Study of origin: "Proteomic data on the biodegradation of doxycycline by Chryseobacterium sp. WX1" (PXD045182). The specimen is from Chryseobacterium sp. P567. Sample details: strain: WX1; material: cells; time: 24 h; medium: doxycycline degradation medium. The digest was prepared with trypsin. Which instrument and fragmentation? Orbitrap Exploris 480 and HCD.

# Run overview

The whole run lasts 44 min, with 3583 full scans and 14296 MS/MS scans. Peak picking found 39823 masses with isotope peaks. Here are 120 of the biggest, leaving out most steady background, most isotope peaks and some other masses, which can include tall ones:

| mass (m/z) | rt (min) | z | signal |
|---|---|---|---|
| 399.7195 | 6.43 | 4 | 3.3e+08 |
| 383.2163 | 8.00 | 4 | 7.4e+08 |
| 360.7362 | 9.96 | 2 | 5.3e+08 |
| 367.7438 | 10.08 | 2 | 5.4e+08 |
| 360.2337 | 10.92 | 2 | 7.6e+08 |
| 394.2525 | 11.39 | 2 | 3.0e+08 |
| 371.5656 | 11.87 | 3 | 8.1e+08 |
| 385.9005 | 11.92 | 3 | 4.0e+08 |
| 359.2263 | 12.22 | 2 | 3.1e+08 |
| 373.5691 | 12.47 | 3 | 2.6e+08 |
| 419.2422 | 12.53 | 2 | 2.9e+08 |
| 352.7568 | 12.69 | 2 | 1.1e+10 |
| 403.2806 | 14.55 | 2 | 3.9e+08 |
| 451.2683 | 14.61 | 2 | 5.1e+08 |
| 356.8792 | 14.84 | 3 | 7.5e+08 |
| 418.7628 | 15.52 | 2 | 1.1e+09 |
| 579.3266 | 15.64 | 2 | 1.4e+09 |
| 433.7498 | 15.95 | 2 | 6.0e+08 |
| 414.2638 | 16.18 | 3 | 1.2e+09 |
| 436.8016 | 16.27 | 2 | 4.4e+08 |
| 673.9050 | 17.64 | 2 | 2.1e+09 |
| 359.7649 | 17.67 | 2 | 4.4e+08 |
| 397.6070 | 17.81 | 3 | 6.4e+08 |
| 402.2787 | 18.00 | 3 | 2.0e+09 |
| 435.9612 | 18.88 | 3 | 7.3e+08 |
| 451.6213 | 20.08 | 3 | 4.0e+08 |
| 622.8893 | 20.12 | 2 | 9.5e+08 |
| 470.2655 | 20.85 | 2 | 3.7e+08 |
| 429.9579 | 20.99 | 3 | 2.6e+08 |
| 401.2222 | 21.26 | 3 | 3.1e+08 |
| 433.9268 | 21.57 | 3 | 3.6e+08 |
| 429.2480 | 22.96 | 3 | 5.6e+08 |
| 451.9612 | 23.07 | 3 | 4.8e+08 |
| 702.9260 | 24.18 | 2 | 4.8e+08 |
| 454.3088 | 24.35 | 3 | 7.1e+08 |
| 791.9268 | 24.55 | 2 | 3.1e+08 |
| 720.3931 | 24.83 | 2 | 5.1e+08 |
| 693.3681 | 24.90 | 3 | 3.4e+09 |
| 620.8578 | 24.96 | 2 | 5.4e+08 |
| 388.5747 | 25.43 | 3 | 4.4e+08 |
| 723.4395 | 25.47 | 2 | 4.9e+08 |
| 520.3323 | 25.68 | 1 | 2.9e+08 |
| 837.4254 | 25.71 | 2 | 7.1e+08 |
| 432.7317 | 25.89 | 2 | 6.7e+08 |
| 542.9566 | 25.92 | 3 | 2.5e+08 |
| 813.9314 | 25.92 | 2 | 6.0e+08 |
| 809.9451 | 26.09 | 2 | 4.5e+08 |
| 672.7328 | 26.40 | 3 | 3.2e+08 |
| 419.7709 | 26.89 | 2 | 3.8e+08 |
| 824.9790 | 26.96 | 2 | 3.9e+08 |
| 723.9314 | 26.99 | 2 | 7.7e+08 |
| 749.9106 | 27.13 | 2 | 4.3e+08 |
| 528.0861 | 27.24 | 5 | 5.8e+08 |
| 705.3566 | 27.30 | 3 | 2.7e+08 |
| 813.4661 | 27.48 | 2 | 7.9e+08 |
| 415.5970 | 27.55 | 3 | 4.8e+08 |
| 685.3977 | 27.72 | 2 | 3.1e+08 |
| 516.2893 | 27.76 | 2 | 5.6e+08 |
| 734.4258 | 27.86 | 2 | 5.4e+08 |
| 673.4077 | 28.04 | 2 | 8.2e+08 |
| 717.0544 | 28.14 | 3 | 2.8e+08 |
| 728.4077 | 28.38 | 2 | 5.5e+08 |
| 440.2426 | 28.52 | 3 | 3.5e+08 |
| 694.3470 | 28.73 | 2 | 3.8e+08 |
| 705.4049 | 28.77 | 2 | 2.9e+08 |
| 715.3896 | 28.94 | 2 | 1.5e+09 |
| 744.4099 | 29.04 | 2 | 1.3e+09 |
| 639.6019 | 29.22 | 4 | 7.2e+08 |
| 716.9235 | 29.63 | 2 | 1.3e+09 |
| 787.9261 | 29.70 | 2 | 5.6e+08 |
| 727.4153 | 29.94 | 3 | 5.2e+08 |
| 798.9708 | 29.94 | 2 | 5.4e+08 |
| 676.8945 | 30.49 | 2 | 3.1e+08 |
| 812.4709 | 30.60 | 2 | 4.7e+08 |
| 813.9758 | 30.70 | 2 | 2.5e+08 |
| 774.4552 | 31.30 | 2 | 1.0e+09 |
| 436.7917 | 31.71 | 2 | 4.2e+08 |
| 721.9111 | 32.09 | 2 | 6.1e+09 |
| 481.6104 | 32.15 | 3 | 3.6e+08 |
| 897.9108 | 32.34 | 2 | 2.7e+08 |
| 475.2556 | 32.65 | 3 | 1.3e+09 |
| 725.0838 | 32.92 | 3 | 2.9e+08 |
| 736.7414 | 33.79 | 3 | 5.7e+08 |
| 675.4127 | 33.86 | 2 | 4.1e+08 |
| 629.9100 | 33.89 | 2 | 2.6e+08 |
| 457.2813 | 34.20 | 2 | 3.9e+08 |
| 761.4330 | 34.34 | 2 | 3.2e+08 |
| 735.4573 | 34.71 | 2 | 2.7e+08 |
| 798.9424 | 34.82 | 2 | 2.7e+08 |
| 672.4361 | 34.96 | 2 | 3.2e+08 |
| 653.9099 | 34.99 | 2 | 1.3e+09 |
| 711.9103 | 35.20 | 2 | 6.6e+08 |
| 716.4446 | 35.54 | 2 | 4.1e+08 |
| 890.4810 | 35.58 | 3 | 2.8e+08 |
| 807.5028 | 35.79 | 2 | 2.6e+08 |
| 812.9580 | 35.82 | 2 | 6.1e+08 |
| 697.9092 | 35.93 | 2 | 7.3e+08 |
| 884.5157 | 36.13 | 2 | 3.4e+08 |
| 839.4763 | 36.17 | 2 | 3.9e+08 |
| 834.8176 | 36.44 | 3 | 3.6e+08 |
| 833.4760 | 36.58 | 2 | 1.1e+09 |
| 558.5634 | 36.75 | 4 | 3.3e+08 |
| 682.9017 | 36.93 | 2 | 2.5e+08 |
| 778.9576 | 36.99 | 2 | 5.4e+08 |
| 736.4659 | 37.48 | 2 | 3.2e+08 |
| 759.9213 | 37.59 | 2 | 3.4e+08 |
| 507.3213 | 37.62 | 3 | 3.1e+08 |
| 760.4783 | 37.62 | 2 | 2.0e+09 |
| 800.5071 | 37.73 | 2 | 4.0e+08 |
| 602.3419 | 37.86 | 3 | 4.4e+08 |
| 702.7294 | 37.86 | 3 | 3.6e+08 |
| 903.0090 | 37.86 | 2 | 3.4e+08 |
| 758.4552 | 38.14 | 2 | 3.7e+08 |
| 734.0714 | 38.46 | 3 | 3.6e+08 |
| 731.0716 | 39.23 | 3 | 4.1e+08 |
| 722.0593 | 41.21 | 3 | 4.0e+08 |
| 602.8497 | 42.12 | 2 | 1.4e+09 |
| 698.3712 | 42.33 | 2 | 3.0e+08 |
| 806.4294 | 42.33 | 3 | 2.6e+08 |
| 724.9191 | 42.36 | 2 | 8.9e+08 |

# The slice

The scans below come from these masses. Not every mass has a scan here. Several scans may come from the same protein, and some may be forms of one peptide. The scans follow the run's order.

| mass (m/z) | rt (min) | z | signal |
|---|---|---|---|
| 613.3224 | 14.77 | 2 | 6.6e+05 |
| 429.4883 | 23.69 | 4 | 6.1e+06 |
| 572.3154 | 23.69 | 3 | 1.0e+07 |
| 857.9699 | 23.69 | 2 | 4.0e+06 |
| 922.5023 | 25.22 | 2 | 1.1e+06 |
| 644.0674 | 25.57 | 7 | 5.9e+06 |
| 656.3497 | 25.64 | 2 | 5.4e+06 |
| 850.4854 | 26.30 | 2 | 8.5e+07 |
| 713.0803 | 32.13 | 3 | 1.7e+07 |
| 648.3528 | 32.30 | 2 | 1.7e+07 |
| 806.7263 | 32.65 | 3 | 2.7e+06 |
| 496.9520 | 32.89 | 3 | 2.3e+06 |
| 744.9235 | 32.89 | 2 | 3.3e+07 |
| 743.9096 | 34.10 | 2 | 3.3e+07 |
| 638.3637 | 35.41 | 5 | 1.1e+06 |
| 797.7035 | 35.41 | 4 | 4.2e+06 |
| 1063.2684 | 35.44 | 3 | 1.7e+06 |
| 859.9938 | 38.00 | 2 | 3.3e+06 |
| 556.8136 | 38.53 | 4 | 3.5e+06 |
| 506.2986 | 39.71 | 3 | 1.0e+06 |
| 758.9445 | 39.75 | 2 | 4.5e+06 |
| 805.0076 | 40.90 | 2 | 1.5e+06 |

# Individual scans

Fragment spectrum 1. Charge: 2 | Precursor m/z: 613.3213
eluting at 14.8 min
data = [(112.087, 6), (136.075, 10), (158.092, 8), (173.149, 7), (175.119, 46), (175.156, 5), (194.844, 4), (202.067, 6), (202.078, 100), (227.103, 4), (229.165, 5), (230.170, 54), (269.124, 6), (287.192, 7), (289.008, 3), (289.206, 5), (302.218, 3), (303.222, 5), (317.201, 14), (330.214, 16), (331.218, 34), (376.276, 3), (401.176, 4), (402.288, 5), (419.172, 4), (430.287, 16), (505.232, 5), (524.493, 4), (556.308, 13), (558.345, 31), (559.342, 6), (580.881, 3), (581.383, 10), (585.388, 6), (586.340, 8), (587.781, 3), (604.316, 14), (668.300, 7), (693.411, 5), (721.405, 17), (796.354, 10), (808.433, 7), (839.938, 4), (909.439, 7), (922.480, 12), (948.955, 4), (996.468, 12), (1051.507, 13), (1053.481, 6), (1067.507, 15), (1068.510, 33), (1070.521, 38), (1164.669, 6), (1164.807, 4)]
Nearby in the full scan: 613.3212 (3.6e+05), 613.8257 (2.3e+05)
Shortlist:
* [TMT6plex]-SIQYSNER: 0.99
Protein: Acyl-CoA dehydrogenase (EU348_21935, A0A411DTL8, Chryseobacterium indologenes)
Peak identities: intact tag = 230.17 | y1+ = 175.12 | b3+ = 558.35 | b4+ = 721.41 | b2+ = 430.29 | b1+ = 317.20 | prec-H2O++ = 604.32 | b7+ = 1051.51 | b6+ = 922.48 | imm. Y = 136.08 | y6+ = 796.35 | y1-NH3+ = 158.09 | y5+ = 668.30 | y7+ = 909.44 | b5+ = 808.43 | imm. R-NH3 = 112.09 | a4+ = 693.41 | a1+ = 289.21 | y4+ = 505.23 | a2+ = 402.29 | y3-NH3+ = 401.18

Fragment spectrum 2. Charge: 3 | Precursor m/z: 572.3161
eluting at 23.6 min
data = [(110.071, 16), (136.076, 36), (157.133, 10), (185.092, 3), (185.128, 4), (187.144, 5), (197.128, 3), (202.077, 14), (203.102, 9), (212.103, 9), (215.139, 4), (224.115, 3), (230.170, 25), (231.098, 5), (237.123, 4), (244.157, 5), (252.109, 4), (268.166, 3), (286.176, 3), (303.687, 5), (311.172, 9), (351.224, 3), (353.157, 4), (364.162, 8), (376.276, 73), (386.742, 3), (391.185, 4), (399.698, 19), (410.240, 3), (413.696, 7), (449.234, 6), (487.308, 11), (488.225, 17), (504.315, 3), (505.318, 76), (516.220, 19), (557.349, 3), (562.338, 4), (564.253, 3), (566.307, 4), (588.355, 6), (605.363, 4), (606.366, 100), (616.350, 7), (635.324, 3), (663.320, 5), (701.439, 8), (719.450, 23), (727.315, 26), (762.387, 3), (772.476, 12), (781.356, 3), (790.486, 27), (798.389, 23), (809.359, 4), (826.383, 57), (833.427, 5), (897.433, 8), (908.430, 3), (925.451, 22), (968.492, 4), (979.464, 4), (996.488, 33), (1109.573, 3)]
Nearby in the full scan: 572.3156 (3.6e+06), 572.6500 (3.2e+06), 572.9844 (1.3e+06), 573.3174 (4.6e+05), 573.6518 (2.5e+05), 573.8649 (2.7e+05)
Shortlist:
* YTNHPNVVALTEK[TMT6plex]: 0.99
Protein: Acyl-CoA dehydrogenase (EU348_21935, A0A411DTL8, Chryseobacterium indologenes)
Peak identities: y3+ = 606.37 | y2+ = 505.32 | y1+ = 376.28 | b7+ = 826.38 | imm. Y = 136.08 | b9+ = 996.49 | y5+ = 790.49 | b6+ = 727.32 | intact tag = 230.17 | y4+ = 719.45 | a7+ = 798.39 | b8+ = 925.45 | b4+ = 516.22 | a4+ = 488.23 | imm. H = 110.07 | y5-H2O+ = 772.48 | y2-H2O+ = 487.31 | internal AL-CO = 157.13 | internal PNV = 311.17 | internal PN = 212.10 | internal TE-CO = 203.10 | b6++ = 364.16 | y4-H2O+ = 701.44 | b7++ = 413.70 | y3-H2O+ = 588.36 | y2-H2O++ = 244.16 | internal LT-CO = 187.14 | internal TE = 231.10 | y3++ = 303.69 | a9+ = 968.49 | internal AL = 185.13 | internal LT = 215.14 | prec-H2O+++ = 566.31 | b7-NH3+ = 809.36 | a2+ = 237.12 | internal TNH = 353.16 | internal NH = 252.11 | b9-NH3+ = 979.46 | b10+ = 1109.57 | y4-H2O++ = 351.22 | internal NH-CO = 224.12 | b8-NH3+ = 908.43 | internal PNVV = 410.24 | y5-H2O++ = 386.74 | internal ALT = 286.18 | internal LT-H2O = 197.13 | internal ALT-H2O = 268.17

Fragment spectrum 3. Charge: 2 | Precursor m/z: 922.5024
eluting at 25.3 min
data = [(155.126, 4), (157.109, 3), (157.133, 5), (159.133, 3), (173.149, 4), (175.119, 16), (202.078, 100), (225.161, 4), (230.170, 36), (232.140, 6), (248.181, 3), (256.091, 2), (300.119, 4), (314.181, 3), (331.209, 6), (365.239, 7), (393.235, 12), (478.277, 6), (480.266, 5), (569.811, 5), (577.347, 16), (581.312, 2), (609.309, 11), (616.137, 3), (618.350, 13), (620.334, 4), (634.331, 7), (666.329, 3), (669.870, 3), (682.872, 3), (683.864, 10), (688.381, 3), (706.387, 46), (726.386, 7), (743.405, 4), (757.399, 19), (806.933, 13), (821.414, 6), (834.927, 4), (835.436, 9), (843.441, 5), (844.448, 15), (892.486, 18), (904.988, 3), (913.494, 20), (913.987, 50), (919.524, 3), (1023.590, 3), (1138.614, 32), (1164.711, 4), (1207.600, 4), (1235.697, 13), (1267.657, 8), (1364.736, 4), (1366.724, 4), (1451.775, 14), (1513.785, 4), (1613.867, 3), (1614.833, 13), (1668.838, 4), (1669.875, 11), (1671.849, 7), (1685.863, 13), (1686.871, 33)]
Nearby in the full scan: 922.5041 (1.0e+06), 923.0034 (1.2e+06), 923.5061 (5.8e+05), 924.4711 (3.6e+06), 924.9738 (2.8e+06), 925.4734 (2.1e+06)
Shortlist:
* [TMT6plex]-YSEGK[TMT6plex]DEVFVGR: 0.99
Protein: Aspartate-semialdehyde dehydrogenase (asd, A0AAD0YXN7, Chryseobacterium indologenes)
Peak identities: prec-NH3++ = 913.99 | y6+ = 706.39 | intact tag = 230.17 | b6+ = 1138.61 | prec-H2O++ = 913.49 | b9++ = 757.40 | y1+ = 175.12 | y5+ = 577.35 | y11+ = 1451.78 | b10++ = 806.93 | y9++ = 618.35 | y9+ = 1235.70 | b1+ = 393.24 | b3+ = 609.31 | b11+ = 1669.88 | b8++ = 683.86 | b7+ = 1267.66 | b7++ = 634.33 | a1+ = 365.24 | y11++ = 726.39 | y3+ = 331.21 | y4+ = 478.28 | y2+ = 232.14 | y7+ = 821.41 | b6++ = 569.81 | b2+ = 480.27 | b8+ = 1366.72 | b9+ = 1513.79 | y10+ = 1364.74 | y10++ = 682.87 | y1-H2O+ = 157.11 | b5+ = 1023.59 | y6-H2O+ = 688.38 | y3-NH3+ = 314.18 | b4+ = 666.33 | a3+ = 581.31

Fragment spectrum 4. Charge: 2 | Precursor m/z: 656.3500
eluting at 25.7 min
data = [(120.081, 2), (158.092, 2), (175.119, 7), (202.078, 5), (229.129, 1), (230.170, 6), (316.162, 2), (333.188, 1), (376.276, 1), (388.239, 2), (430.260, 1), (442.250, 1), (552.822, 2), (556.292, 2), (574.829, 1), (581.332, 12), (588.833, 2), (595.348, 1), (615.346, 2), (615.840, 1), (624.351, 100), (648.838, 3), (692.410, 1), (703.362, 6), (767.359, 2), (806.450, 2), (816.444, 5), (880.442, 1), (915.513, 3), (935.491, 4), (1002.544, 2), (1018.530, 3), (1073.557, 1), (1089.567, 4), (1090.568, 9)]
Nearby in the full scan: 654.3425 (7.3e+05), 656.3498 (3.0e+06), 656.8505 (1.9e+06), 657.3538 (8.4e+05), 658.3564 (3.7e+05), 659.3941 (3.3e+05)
Shortlist:
* [TMT6plex]-M[Oxidation]ENFIVSAR: 0.90
Protein: DNA polymerase III subunit gamma/tau (dnaX, A0A411DT99, Chryseobacterium indologenes)
Peak identities: prec-CH4SO++ = 624.35 | y1+ = 175.12 | intact tag = 230.17 | b4-CH4SO+ = 703.36 | b5-CH4SO+ = 816.44 | y8+ = 935.49 | b6-CH4SO+ = 915.51 | y7+ = 806.45 | y3-NH3+ = 316.16 | b3-CH4SO+ = 556.29 | b4+ = 767.36 | y1-NH3+ = 158.09 | b7-CH4SO+ = 1002.54 | imm. F = 120.08 | b2-CH4SO+ = 442.25 | b5+ = 880.44 | y2-NH3+ = 229.13 | y6+ = 692.41 | y3+ = 333.19

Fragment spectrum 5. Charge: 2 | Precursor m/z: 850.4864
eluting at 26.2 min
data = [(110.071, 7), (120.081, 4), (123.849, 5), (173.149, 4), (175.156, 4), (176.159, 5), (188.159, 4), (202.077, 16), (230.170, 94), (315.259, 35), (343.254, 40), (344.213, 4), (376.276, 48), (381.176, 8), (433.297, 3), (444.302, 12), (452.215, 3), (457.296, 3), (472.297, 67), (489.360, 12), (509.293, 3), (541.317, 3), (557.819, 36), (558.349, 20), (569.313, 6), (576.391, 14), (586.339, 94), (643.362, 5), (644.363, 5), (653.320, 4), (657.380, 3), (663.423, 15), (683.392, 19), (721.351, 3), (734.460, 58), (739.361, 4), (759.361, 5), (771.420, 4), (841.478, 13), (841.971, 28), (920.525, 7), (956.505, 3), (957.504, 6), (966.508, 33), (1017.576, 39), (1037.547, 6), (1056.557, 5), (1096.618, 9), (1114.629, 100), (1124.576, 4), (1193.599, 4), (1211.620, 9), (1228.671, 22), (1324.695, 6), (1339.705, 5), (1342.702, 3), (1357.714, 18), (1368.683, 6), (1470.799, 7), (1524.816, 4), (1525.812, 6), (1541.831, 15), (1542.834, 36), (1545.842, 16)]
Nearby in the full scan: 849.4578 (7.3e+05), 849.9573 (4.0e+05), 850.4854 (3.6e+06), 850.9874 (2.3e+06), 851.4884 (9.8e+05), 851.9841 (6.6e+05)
Shortlist: not identified

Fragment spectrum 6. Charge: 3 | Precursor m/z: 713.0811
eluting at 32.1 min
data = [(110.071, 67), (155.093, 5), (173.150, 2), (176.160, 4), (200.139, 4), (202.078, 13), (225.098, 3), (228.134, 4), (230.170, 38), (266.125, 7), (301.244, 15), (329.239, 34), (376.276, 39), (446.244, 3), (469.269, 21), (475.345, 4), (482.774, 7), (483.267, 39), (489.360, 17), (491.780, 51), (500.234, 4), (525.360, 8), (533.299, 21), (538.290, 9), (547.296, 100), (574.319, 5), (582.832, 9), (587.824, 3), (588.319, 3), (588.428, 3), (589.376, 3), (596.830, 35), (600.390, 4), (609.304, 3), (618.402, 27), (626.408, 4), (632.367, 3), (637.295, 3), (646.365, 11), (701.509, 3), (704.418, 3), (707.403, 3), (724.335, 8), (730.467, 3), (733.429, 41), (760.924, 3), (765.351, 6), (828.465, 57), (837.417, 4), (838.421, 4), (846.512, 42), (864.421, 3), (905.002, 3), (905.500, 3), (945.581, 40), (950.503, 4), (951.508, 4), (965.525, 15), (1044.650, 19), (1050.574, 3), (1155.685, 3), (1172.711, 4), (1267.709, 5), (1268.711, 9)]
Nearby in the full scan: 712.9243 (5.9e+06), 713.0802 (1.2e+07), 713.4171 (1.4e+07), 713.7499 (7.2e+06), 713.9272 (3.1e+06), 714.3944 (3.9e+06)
Shortlist:
* [TMT6plex]-VPVTSDHQVVIDEIK[TMT6plex]: 0.99
Protein: VWA domain-containing protein (EG352_09245, A0A1Z3W3G8, Chryseobacterium indologenes)
Peak identities: b8++ = 547.30 | imm. H = 110.07 | b6+ = 828.47 | y5+ = 846.51 | y4+ = 733.43 | y6+ = 945.58 | y1+ = 376.28 | b7++ = 483.27 | intact tag = 230.17 | b9++ = 596.83 | b1+ = 329.24 | y3+ = 618.40 | y7+ = 1044.65 | y2+ = 489.36 | b7+ = 965.53 | a1+ = 301.24 | b10++ = 646.37 | b8-H2O++ = 538.29 | b3+ = 525.36 | internal HQ = 266.13 | internal QV = 228.13 | y3-H2O+ = 600.39 | internal PVTSD = 500.23 | internal QV-CO = 200.14 | b4+ = 626.41 | y8+ = 1172.71 | b9-NH3++ = 588.32 | y14++ 13C = 905.50 | internal PVTSDH = 637.30 | b9-H2O++ = 587.82 | y8-NH3+ = 1155.69 | y14++ = 905.00 | prec-NH3+++ = 707.40

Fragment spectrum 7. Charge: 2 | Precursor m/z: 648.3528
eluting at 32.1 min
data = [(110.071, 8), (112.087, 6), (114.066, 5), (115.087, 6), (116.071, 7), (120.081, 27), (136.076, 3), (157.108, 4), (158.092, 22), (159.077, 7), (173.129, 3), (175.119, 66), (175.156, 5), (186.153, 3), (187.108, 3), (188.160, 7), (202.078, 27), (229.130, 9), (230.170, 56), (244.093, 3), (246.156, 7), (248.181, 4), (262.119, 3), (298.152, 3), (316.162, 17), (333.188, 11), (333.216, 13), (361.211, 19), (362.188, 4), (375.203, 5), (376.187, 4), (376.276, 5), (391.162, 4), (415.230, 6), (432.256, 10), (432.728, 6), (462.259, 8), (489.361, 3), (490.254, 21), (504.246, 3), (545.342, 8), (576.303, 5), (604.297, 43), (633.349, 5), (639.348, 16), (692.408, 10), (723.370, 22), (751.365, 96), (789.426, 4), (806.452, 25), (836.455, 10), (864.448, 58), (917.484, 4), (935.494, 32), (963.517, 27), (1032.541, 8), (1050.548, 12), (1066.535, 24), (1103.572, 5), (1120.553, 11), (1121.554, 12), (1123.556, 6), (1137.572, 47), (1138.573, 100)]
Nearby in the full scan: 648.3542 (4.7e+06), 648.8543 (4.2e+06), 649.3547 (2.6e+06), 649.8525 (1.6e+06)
Against scan 4, the neutral mass is about 15.99 Da lighter. Shared peaks include scan 4's y1+, y3+, y6+, y7+ and y8+. Shifted by that mass: that scan's b4+ to 751.37, b5+ to 864.45.
Shortlist:
* [TMT6plex]-MENFIVSAR: 0.99
Protein: DNA polymerase III subunit gamma/tau (dnaX, A0A411DT99, Chryseobacterium indologenes)
Peak identities: b4+ = 751.37 | y1+ = 175.12 | b5+ = 864.45 | intact tag = 230.17 | b3+ = 604.30 | y8+ = 935.49 | imm. F = 120.08 | b6+ = 963.52 | y7+ = 806.45 | y1-NH3+ = 158.09 | a4+ = 723.37 | b2+ = 490.25 | b1+ = 361.21 | y3-NH3+ = 316.16 | prec-H2O++ = 639.35 | a1+ = 333.22 | b7+ = 1050.55 | y3+ = 333.19 | y4+ = 432.26 | y6+ = 692.41 | a5+ = 836.46 | y2-NH3+ = 229.13 | b7-H2O+ = 1032.54 | y5+ = 545.34 | a2+ = 462.26 | internal SA = 159.08 | y2+ = 246.16 | imm. R-NH3 = 112.09 | y4-NH3+ = 415.23 | a3+ = 576.30 | internal NFI = 375.20 | b8-H2O+ = 1103.57 | internal ENF = 391.16 | y1-H2O+ = 157.11 | y7-NH3+ = 789.43 | y8-H2O+ = 917.48 | internal VS = 187.11 | internal EN = 244.09 | internal NF = 262.12 | internal ENFI = 504.25

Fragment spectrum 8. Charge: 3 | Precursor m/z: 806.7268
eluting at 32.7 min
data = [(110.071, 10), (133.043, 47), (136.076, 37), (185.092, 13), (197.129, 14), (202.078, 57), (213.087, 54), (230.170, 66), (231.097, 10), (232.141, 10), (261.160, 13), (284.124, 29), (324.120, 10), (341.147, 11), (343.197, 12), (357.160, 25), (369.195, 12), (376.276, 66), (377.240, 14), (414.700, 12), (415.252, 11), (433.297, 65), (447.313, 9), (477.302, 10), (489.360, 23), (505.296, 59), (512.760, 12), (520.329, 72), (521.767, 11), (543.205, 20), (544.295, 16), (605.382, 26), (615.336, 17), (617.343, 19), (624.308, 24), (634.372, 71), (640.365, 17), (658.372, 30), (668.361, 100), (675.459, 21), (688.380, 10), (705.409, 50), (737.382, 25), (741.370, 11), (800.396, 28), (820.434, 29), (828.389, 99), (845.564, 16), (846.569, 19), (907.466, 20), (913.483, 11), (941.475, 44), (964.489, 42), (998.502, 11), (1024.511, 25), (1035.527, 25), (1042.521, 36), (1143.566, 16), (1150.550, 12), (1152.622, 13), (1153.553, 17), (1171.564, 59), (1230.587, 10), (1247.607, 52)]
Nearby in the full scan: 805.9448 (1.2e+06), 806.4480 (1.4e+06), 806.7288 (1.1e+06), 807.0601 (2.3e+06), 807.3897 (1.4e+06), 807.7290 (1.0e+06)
Shortlist:
* [TMT6plex]-FGAYC[Carbamidomethyl]LTEPDAGSDANSGK[TMT6plex]: 0.99
Protein: Acyl-CoA dehydrogenase (EU348_21935, A0A411DTL8, Chryseobacterium indologenes)
Peak identities: b4+ = 668.36 | b5+ = 828.39 | y3+ = 520.33 | y4+ = 634.37 | y1+ = 376.28 | intact tag = 230.17 | y2+ = 433.30 | b3+ = 505.30 | b8+ = 1171.56 | internal PD = 213.09 | y11+ = 1247.61 | y5+ = 705.41 | imm. C(cam) = 133.04 | b6+ = 941.48 | y8+ = 964.49 | imm. Y = 136.08 | b7+ = 1042.52 | y6+ = 820.43 | internal PDA = 284.12 | a5+ = 800.40 | b7-H2O+ = 1024.51 | y9+ = 1035.53 | y11++ = 624.31 | internal PDAGSD = 543.21 | y7+ = 907.47 | y4-NH3+ = 617.34 | b8-H2O+ = 1153.55 | a4+ = 640.37 | a8+ = 1143.57 | b1+ = 377.24 | internal PD-CO = 185.09 | y10+ = 1150.55 | a6+ = 913.48 | internal PDAG = 341.15 | a3+ = 477.30 | y11-NH3+ = 1230.59 | internal TE = 231.10 | y5-NH3+ = 688.38

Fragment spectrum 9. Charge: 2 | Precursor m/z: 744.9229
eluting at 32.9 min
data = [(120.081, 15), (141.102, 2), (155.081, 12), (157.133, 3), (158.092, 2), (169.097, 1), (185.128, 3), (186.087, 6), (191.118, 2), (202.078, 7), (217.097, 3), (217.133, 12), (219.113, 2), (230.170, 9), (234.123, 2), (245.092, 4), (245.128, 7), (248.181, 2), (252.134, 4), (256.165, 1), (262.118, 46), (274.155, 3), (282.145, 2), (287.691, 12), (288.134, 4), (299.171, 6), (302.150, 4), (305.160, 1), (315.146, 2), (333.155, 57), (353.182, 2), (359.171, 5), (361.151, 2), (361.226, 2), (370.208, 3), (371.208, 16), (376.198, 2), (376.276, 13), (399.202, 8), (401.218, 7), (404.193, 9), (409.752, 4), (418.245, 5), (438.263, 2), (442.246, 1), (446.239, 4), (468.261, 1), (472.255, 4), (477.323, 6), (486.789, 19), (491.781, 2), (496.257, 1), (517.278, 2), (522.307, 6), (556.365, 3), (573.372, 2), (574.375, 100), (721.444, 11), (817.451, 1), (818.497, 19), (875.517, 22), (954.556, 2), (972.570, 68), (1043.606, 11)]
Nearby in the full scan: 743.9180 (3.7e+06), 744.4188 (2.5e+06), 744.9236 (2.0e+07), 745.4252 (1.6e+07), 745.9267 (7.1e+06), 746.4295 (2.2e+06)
Shortlist:
* FNAIAPGPFPTK[TMT6plex]: 0.99
Protein: Short-chain dehydrogenase (AOB46_17190, A0A0N0IUV3, Chryseobacterium indologenes)
Peak identities: y3+ = 574.38 | y7+ = 972.57 | b3+ = 333.16 | b2+ = 262.12 | y6+ = 875.52 | y5+ = 818.50 | y7++ = 486.79 | imm. F = 120.08 | y1+ = 376.28 | internal PF-CO = 217.13 | internal PG = 155.08 | y8+ = 1043.61 | y4+ = 721.44 | intact tag = 230.17 | internal PGPF = 399.20 | internal PF = 245.13 | internal NAI = 299.17 | internal NA = 186.09 | y2+ = 477.32 | y8++ = 522.31 | a4+ = 418.25 | internal PGP = 252.13 | b4+ = 446.24 | internal GPF = 302.15 | b2-NH3+ = 245.09 | internal AI = 185.13 | internal NAIA = 370.21 | y3-H2O+ = 556.37 | internal AI-CO = 157.13 | y6++ = 438.26 | internal AP-CO = 141.10 | y7-H2O+ = 954.56 | internal NA-CO = 158.09 | a2+ = 234.12 | b3-H2O+ = 315.15 | b5+ = 517.28 | internal AIA = 256.17 | a3+ = 305.16 | internal PGPFP = 496.26 | internal AP = 169.10

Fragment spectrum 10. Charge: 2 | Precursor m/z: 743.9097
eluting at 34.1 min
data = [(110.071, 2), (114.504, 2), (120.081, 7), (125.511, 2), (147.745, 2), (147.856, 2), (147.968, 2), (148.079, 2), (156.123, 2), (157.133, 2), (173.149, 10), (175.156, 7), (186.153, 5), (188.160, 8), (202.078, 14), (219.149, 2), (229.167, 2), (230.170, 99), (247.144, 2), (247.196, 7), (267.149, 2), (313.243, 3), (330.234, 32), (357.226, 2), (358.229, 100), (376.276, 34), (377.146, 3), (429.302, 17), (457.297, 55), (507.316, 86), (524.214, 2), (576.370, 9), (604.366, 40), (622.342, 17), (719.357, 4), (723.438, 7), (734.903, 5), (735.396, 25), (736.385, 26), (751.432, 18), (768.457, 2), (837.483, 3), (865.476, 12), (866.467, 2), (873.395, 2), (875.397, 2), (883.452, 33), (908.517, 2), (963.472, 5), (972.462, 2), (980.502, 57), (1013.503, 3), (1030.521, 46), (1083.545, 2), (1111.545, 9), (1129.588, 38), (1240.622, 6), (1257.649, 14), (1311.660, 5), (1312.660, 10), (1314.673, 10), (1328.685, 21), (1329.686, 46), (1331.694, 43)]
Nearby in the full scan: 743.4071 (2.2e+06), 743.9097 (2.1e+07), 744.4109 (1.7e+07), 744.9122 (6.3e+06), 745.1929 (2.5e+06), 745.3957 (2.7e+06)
Shortlist:
* [TMT6plex]-QVFFNDMK[TMT6plex]: 0.99
Protein: Acyl-CoA dehydrogenase (EU348_21935, A0A411DTL8, Chryseobacterium indologenes)
Peak identities: b1+ = 358.23 | intact tag = 230.17 | y2+ = 507.32 | b6+ = 980.50 | b2+ = 457.30 | y6+ = 1030.52 | b3+ = 604.37 | y7+ = 1129.59 | y1+ = 376.28 | y5+ = 883.45 | a1+ = 330.23 | y4+ = 736.39 | prec-NH3++ = 735.40 | b4+ = 751.43 | a2+ = 429.30 | y3+ = 622.34 | b5+ = 865.48 | b7+ = 1111.55 | a3+ = 576.37 | a4+ = 723.44 | imm. F = 120.08 | b6-NH3+ = 963.47 | prec-H2O++ = 734.90 | y4-NH3+ = 719.36 | y6-NH3+ = 1013.50 | internal FND = 377.15 | a5+ = 837.48 | internal FFND = 524.21 | internal VF = 247.14 | internal VF-CO = 219.15 | a7+ = 1083.55

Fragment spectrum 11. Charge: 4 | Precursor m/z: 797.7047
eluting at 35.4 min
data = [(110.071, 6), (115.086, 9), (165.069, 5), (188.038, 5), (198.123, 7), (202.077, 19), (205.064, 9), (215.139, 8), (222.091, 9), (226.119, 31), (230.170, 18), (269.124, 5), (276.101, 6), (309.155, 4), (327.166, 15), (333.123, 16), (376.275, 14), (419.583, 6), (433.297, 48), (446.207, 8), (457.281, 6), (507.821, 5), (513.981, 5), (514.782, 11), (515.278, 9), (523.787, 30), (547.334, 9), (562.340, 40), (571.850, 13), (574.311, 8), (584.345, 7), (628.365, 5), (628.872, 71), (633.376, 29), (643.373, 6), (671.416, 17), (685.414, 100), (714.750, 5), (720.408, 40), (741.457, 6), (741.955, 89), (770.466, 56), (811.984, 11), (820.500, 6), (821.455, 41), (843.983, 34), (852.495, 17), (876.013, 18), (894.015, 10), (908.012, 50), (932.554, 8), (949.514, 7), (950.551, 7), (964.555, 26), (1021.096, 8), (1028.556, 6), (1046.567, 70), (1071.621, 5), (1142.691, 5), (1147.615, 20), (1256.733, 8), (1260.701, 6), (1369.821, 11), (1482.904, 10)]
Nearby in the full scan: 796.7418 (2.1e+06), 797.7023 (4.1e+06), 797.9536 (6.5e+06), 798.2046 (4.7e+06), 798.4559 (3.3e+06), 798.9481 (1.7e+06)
Shortlist:
* [TMT6plex]-LK[TMT6plex]ENAQNIIGM[Oxidation]QLITPQTSAEGK[TMT6plex]: 0.99
Protein: Succinate--CoA ligase [ADP-forming] subunit beta (sucC, A0A411DKH7, Chryseobacterium indologenes)
Peak identities: b8++ = 685.41 | b9++ = 741.96 | b7++ = 628.87 | y8+ = 1046.57 | b10++ = 770.47 | b12++ = 908.01 | y2+ = 433.30 | y6+ = 821.46 | y3+ = 562.34 | y5+ = 720.41 | b11++ = 843.98 | internal PQ = 226.12 | y8++ = 523.79 | y4+ = 633.38 | b13++ = 964.56 | y9+ = 1147.62 | intact tag = 230.17 | internal GM[Oxidation]Q = 333.12 | internal TPQ = 327.17 | y1+ = 376.28 | b6++ = 571.85 | y8-H2O++ = 514.78 | b8+ = 1369.82 | b9+ = 1482.90 | internal GM[Oxidation] = 205.06 | y8-NH3++ = 515.28 | b7+ = 1256.73 | b14++ = 1021.10 | y9++ = 574.31 | internal IGM[Oxidation]Q = 446.21 | internal IT = 215.14 | y7+ = 949.51 | internal PQ-CO = 198.12 | internal M[Oxidation]Q = 276.10 | y8-H2O+ = 1028.56 | y10+ = 1260.70 | b15++ = 1071.62 | b5++ = 507.82 | b6+ = 1142.69 | internal TPQ-H2O = 309.16

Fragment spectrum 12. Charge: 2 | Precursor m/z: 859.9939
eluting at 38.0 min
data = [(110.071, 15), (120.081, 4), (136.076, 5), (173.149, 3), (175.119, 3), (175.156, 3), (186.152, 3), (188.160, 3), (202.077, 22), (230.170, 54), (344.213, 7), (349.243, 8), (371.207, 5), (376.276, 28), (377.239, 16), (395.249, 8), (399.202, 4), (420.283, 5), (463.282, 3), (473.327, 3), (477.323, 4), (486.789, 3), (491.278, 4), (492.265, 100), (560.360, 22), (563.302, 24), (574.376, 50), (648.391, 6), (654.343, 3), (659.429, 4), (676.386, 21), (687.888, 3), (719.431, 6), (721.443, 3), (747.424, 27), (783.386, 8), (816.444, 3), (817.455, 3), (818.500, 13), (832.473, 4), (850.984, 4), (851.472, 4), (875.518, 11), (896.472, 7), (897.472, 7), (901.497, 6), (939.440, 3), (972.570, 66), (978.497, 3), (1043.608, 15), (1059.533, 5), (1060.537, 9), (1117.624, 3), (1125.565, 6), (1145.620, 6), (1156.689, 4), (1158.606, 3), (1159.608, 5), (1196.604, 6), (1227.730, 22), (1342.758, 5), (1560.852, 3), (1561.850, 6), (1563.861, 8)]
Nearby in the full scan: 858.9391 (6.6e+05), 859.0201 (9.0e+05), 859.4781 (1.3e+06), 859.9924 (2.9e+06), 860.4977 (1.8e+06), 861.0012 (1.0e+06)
Compared with scan 9, the neutral mass is about 230.14 Da heavier. Recurring here: that scan's y2+, y3+, y4+, y5+, y6+, y7+, y7++ and y8+. Shifted by that mass: that scan's b2+ to 492.27, b3+ to 563.30, b4+ to 676.39, b5+ to 747.42.
Shortlist:
* [TMT6plex]-FN[Deamidated]AIAPGPFPTK[TMT6plex]: 0.99
Protein: Short-chain dehydrogenase (AOB46_17190, A0A0N0IUV3, Chryseobacterium indologenes)
Peak identities: b2+ = 492.27 | y7+ = 972.57 | intact tag = 230.17 | y3+ = 574.38 | y1+ = 376.28 | b5+ = 747.42 | b3+ = 563.30 | y10+ = 1227.73 | b4+ = 676.39 | b1+ = 377.24 | y8+ = 1043.61 | y5+ = 818.50 | y6+ = 875.52 | a1+ = 349.24 | a4+ = 648.39 | b7+ = 901.50 | b9+ = 1145.62 | a5+ = 719.43 | y11+ = 1342.76 | y2+ = 477.32 | prec-H2O++ = 850.98 | imm. F = 120.08 | y9+ = 1156.69 | internal PGPF = 399.20 | y7++ = 486.79 | a9+ = 1117.62 | y4+ = 721.44

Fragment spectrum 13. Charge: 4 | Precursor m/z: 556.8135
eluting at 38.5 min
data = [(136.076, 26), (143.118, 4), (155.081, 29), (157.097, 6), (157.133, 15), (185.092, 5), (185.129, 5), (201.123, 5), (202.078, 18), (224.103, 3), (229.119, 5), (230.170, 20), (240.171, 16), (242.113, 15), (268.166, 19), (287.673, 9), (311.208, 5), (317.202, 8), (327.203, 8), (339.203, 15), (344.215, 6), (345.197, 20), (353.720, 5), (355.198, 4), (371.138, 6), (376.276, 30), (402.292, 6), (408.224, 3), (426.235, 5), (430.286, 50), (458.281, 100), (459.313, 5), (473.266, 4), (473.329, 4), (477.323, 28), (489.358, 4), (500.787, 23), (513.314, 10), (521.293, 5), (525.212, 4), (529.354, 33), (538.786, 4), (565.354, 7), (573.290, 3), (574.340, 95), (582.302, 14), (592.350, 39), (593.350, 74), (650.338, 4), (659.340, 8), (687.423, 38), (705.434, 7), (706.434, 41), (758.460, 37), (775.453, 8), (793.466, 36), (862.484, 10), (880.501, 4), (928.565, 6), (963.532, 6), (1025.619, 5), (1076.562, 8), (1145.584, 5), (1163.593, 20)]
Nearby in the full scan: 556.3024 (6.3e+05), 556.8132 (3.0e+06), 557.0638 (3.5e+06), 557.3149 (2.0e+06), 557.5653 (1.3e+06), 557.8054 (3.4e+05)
Shortlist: no confident match

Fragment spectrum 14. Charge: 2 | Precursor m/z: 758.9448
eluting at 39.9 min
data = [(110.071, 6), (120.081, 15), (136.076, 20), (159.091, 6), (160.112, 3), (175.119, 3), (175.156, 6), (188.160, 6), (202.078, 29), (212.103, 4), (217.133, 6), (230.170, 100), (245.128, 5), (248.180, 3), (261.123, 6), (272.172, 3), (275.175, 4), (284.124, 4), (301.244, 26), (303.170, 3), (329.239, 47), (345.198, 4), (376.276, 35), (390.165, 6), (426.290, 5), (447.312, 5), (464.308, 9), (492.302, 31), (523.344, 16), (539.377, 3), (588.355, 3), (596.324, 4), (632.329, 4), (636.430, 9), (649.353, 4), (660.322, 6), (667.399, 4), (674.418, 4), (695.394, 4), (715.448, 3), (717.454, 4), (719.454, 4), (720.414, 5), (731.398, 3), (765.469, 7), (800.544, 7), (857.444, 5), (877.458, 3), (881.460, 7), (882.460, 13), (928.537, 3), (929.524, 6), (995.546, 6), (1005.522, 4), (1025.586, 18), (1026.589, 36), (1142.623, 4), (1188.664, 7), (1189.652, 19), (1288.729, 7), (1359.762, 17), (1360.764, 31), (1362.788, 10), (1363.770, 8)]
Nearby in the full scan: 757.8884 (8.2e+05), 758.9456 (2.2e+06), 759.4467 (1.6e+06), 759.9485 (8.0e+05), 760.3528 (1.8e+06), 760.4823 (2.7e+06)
Shortlist:
* [TMT6plex]-VYPYQ[Deamidated]IFK[TMT6plex]: 0.99
Protein: Aspartate-semialdehyde dehydrogenase (asd, A0AAD0YXN7, Chryseobacterium indologenes)
Peak identities: intact tag = 230.17 | b1+ = 329.24 | y1+ = 376.28 | b2+ = 492.30 | a1+ = 301.24 | imm. Y = 136.08 | y6+ = 1025.59 | y2+ = 523.34 | imm. F = 120.08 | a2+ = 464.31 | y3+ = 636.43 | y4+ = 765.47 | b5+ = 881.46 | internal PYQ[Deamidated] = 390.17 | y5+ = 928.54

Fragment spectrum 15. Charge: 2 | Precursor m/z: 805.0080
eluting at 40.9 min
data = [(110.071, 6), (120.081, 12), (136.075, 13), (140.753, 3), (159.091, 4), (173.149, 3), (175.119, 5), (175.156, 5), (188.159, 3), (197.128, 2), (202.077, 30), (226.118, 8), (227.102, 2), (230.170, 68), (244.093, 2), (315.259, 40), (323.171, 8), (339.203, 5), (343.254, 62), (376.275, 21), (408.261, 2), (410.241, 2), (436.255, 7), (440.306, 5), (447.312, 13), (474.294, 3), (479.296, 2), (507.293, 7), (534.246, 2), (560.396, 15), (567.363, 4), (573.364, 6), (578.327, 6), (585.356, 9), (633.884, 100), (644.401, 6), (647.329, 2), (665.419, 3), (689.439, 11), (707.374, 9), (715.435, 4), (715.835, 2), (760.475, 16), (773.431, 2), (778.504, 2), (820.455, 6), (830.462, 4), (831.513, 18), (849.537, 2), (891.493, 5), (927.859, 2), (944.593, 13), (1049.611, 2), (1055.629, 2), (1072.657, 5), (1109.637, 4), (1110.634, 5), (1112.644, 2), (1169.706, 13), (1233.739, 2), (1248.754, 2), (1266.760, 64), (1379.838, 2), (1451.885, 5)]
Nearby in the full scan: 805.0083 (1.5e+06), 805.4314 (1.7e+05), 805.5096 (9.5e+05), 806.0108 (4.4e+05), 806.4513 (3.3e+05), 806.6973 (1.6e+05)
Shortlist:
* [TMT6plex]-IPPQIAAELAK[TMT6plex]: 0.99
Protein: VWA domain-containing protein (EG352_09245, A0A1Z3W3G8, Chryseobacterium indologenes)
Peak identities: y10++ = 633.88 | intact tag = 230.17 | y10+ = 1266.76 | b1+ = 343.25 | a1+ = 315.26 | y1+ = 376.28 | y6+ = 831.51 | y5+ = 760.48 | y3+ = 560.40 | y2+ = 447.31 | y9+ = 1169.71 | y7+ = 944.59 | y4+ = 689.44 | y9++ = 585.36 | internal PPQ = 323.17 | internal PQ = 226.12 | internal PPQI = 436.26 | internal PPQIA = 507.29 | internal PPQIAA = 578.33 | internal PQI = 339.20 | y8+ = 1072.66 | b2+ = 440.31 | b4+ = 665.42 | internal PQIA = 410.24 | y8-NH3+ = 1055.63 | b5+ = 778.50 | b8+ = 1049.61 | y10-H2O+ = 1248.75 | b6+ = 849.54 | b10+ = 1233.74

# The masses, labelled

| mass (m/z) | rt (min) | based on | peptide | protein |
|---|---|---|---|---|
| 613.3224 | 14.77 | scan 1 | [TMT6plex]-SIQYSNER | Acyl-CoA dehydrogenase (A0A411DTL8) |
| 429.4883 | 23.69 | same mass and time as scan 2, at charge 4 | YTNHPNVVALTEK[TMT6plex] | Acyl-CoA dehydrogenase (A0A411DTL8) |
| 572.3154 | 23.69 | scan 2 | YTNHPNVVALTEK[TMT6plex] | Acyl-CoA dehydrogenase (A0A411DTL8) |
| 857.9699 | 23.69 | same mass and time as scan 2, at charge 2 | YTNHPNVVALTEK[TMT6plex] | Acyl-CoA dehydrogenase (A0A411DTL8) |
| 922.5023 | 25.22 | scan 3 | [TMT6plex]-YSEGK[TMT6plex]DEVFVGR | asd |
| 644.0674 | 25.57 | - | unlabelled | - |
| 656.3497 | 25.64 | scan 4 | [TMT6plex]-M[Oxidation]ENFIVSAR | dnaX |
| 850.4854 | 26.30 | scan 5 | unlabelled | - |
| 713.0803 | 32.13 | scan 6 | [TMT6plex]-VPVTSDHQVVIDEIK[TMT6plex] | VWA domain-containing protein (A0A1Z3W3G8) |
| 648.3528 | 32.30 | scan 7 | [TMT6plex]-MENFIVSAR | dnaX |
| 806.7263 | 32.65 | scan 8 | [TMT6plex]-FGAYC[Carbamidomethyl]LTEPDAGSDANSGK[TMT6plex] | Acyl-CoA dehydrogenase (A0A411DTL8) |
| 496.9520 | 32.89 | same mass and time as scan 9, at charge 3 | FNAIAPGPFPTK[TMT6plex] | Short-chain dehydrogenase (A0A0N0IUV3) |
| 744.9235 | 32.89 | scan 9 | FNAIAPGPFPTK[TMT6plex] | Short-chain dehydrogenase (A0A0N0IUV3) |
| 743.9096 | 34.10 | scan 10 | [TMT6plex]-QVFFNDMK[TMT6plex] | Acyl-CoA dehydrogenase (A0A411DTL8) |
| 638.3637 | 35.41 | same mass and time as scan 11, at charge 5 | [TMT6plex]-LK[TMT6plex]ENAQNIIGM[Oxidation]QLITPQTSAEGK[TMT6plex] | sucC |
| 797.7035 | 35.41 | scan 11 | [TMT6plex]-LK[TMT6plex]ENAQNIIGM[Oxidation]QLITPQTSAEGK[TMT6plex] | sucC |
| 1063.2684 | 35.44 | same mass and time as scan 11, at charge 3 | [TMT6plex]-LK[TMT6plex]ENAQNIIGM[Oxidation]QLITPQTSAEGK[TMT6plex] | sucC |
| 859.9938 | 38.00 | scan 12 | [TMT6plex]-FN[Deamidated]AIAPGPFPTK[TMT6plex] | Short-chain dehydrogenase (A0A0N0IUV3) |
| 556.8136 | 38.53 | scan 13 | unlabelled | - |
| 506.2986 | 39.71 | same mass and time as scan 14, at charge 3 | [TMT6plex]-VYPYQ[Deamidated]IFK[TMT6plex] | asd |
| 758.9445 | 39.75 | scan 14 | [TMT6plex]-VYPYQ[Deamidated]IFK[TMT6plex] | asd |
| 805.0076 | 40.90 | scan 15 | [TMT6plex]-IPPQIAAELAK[TMT6plex] | VWA domain-containing protein (A0A1Z3W3G8) |

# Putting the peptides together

- Scans 1, 2, 8 and 10: 4 peptides of Acyl-CoA dehydrogenase (EU348_21935, A0A411DTL8, Chryseobacterium indologenes). These scans cover residues 141-159, 235-242, 285-292 and 568-580 of its 591 residues.
- Scans 3 and 14: 2 peptides of Aspartate-semialdehyde dehydrogenase (asd, A0AAD0YXN7, Chryseobacterium indologenes). These scans cover residues 179-186 and 278-289 of its 330 residues.
- Scans 6 and 15: 2 peptides of VWA domain-containing protein (EG352_09245, A0A1Z3W3G8, Chryseobacterium indologenes). These scans cover residues 142-156 and 204-214 of its 330 residues.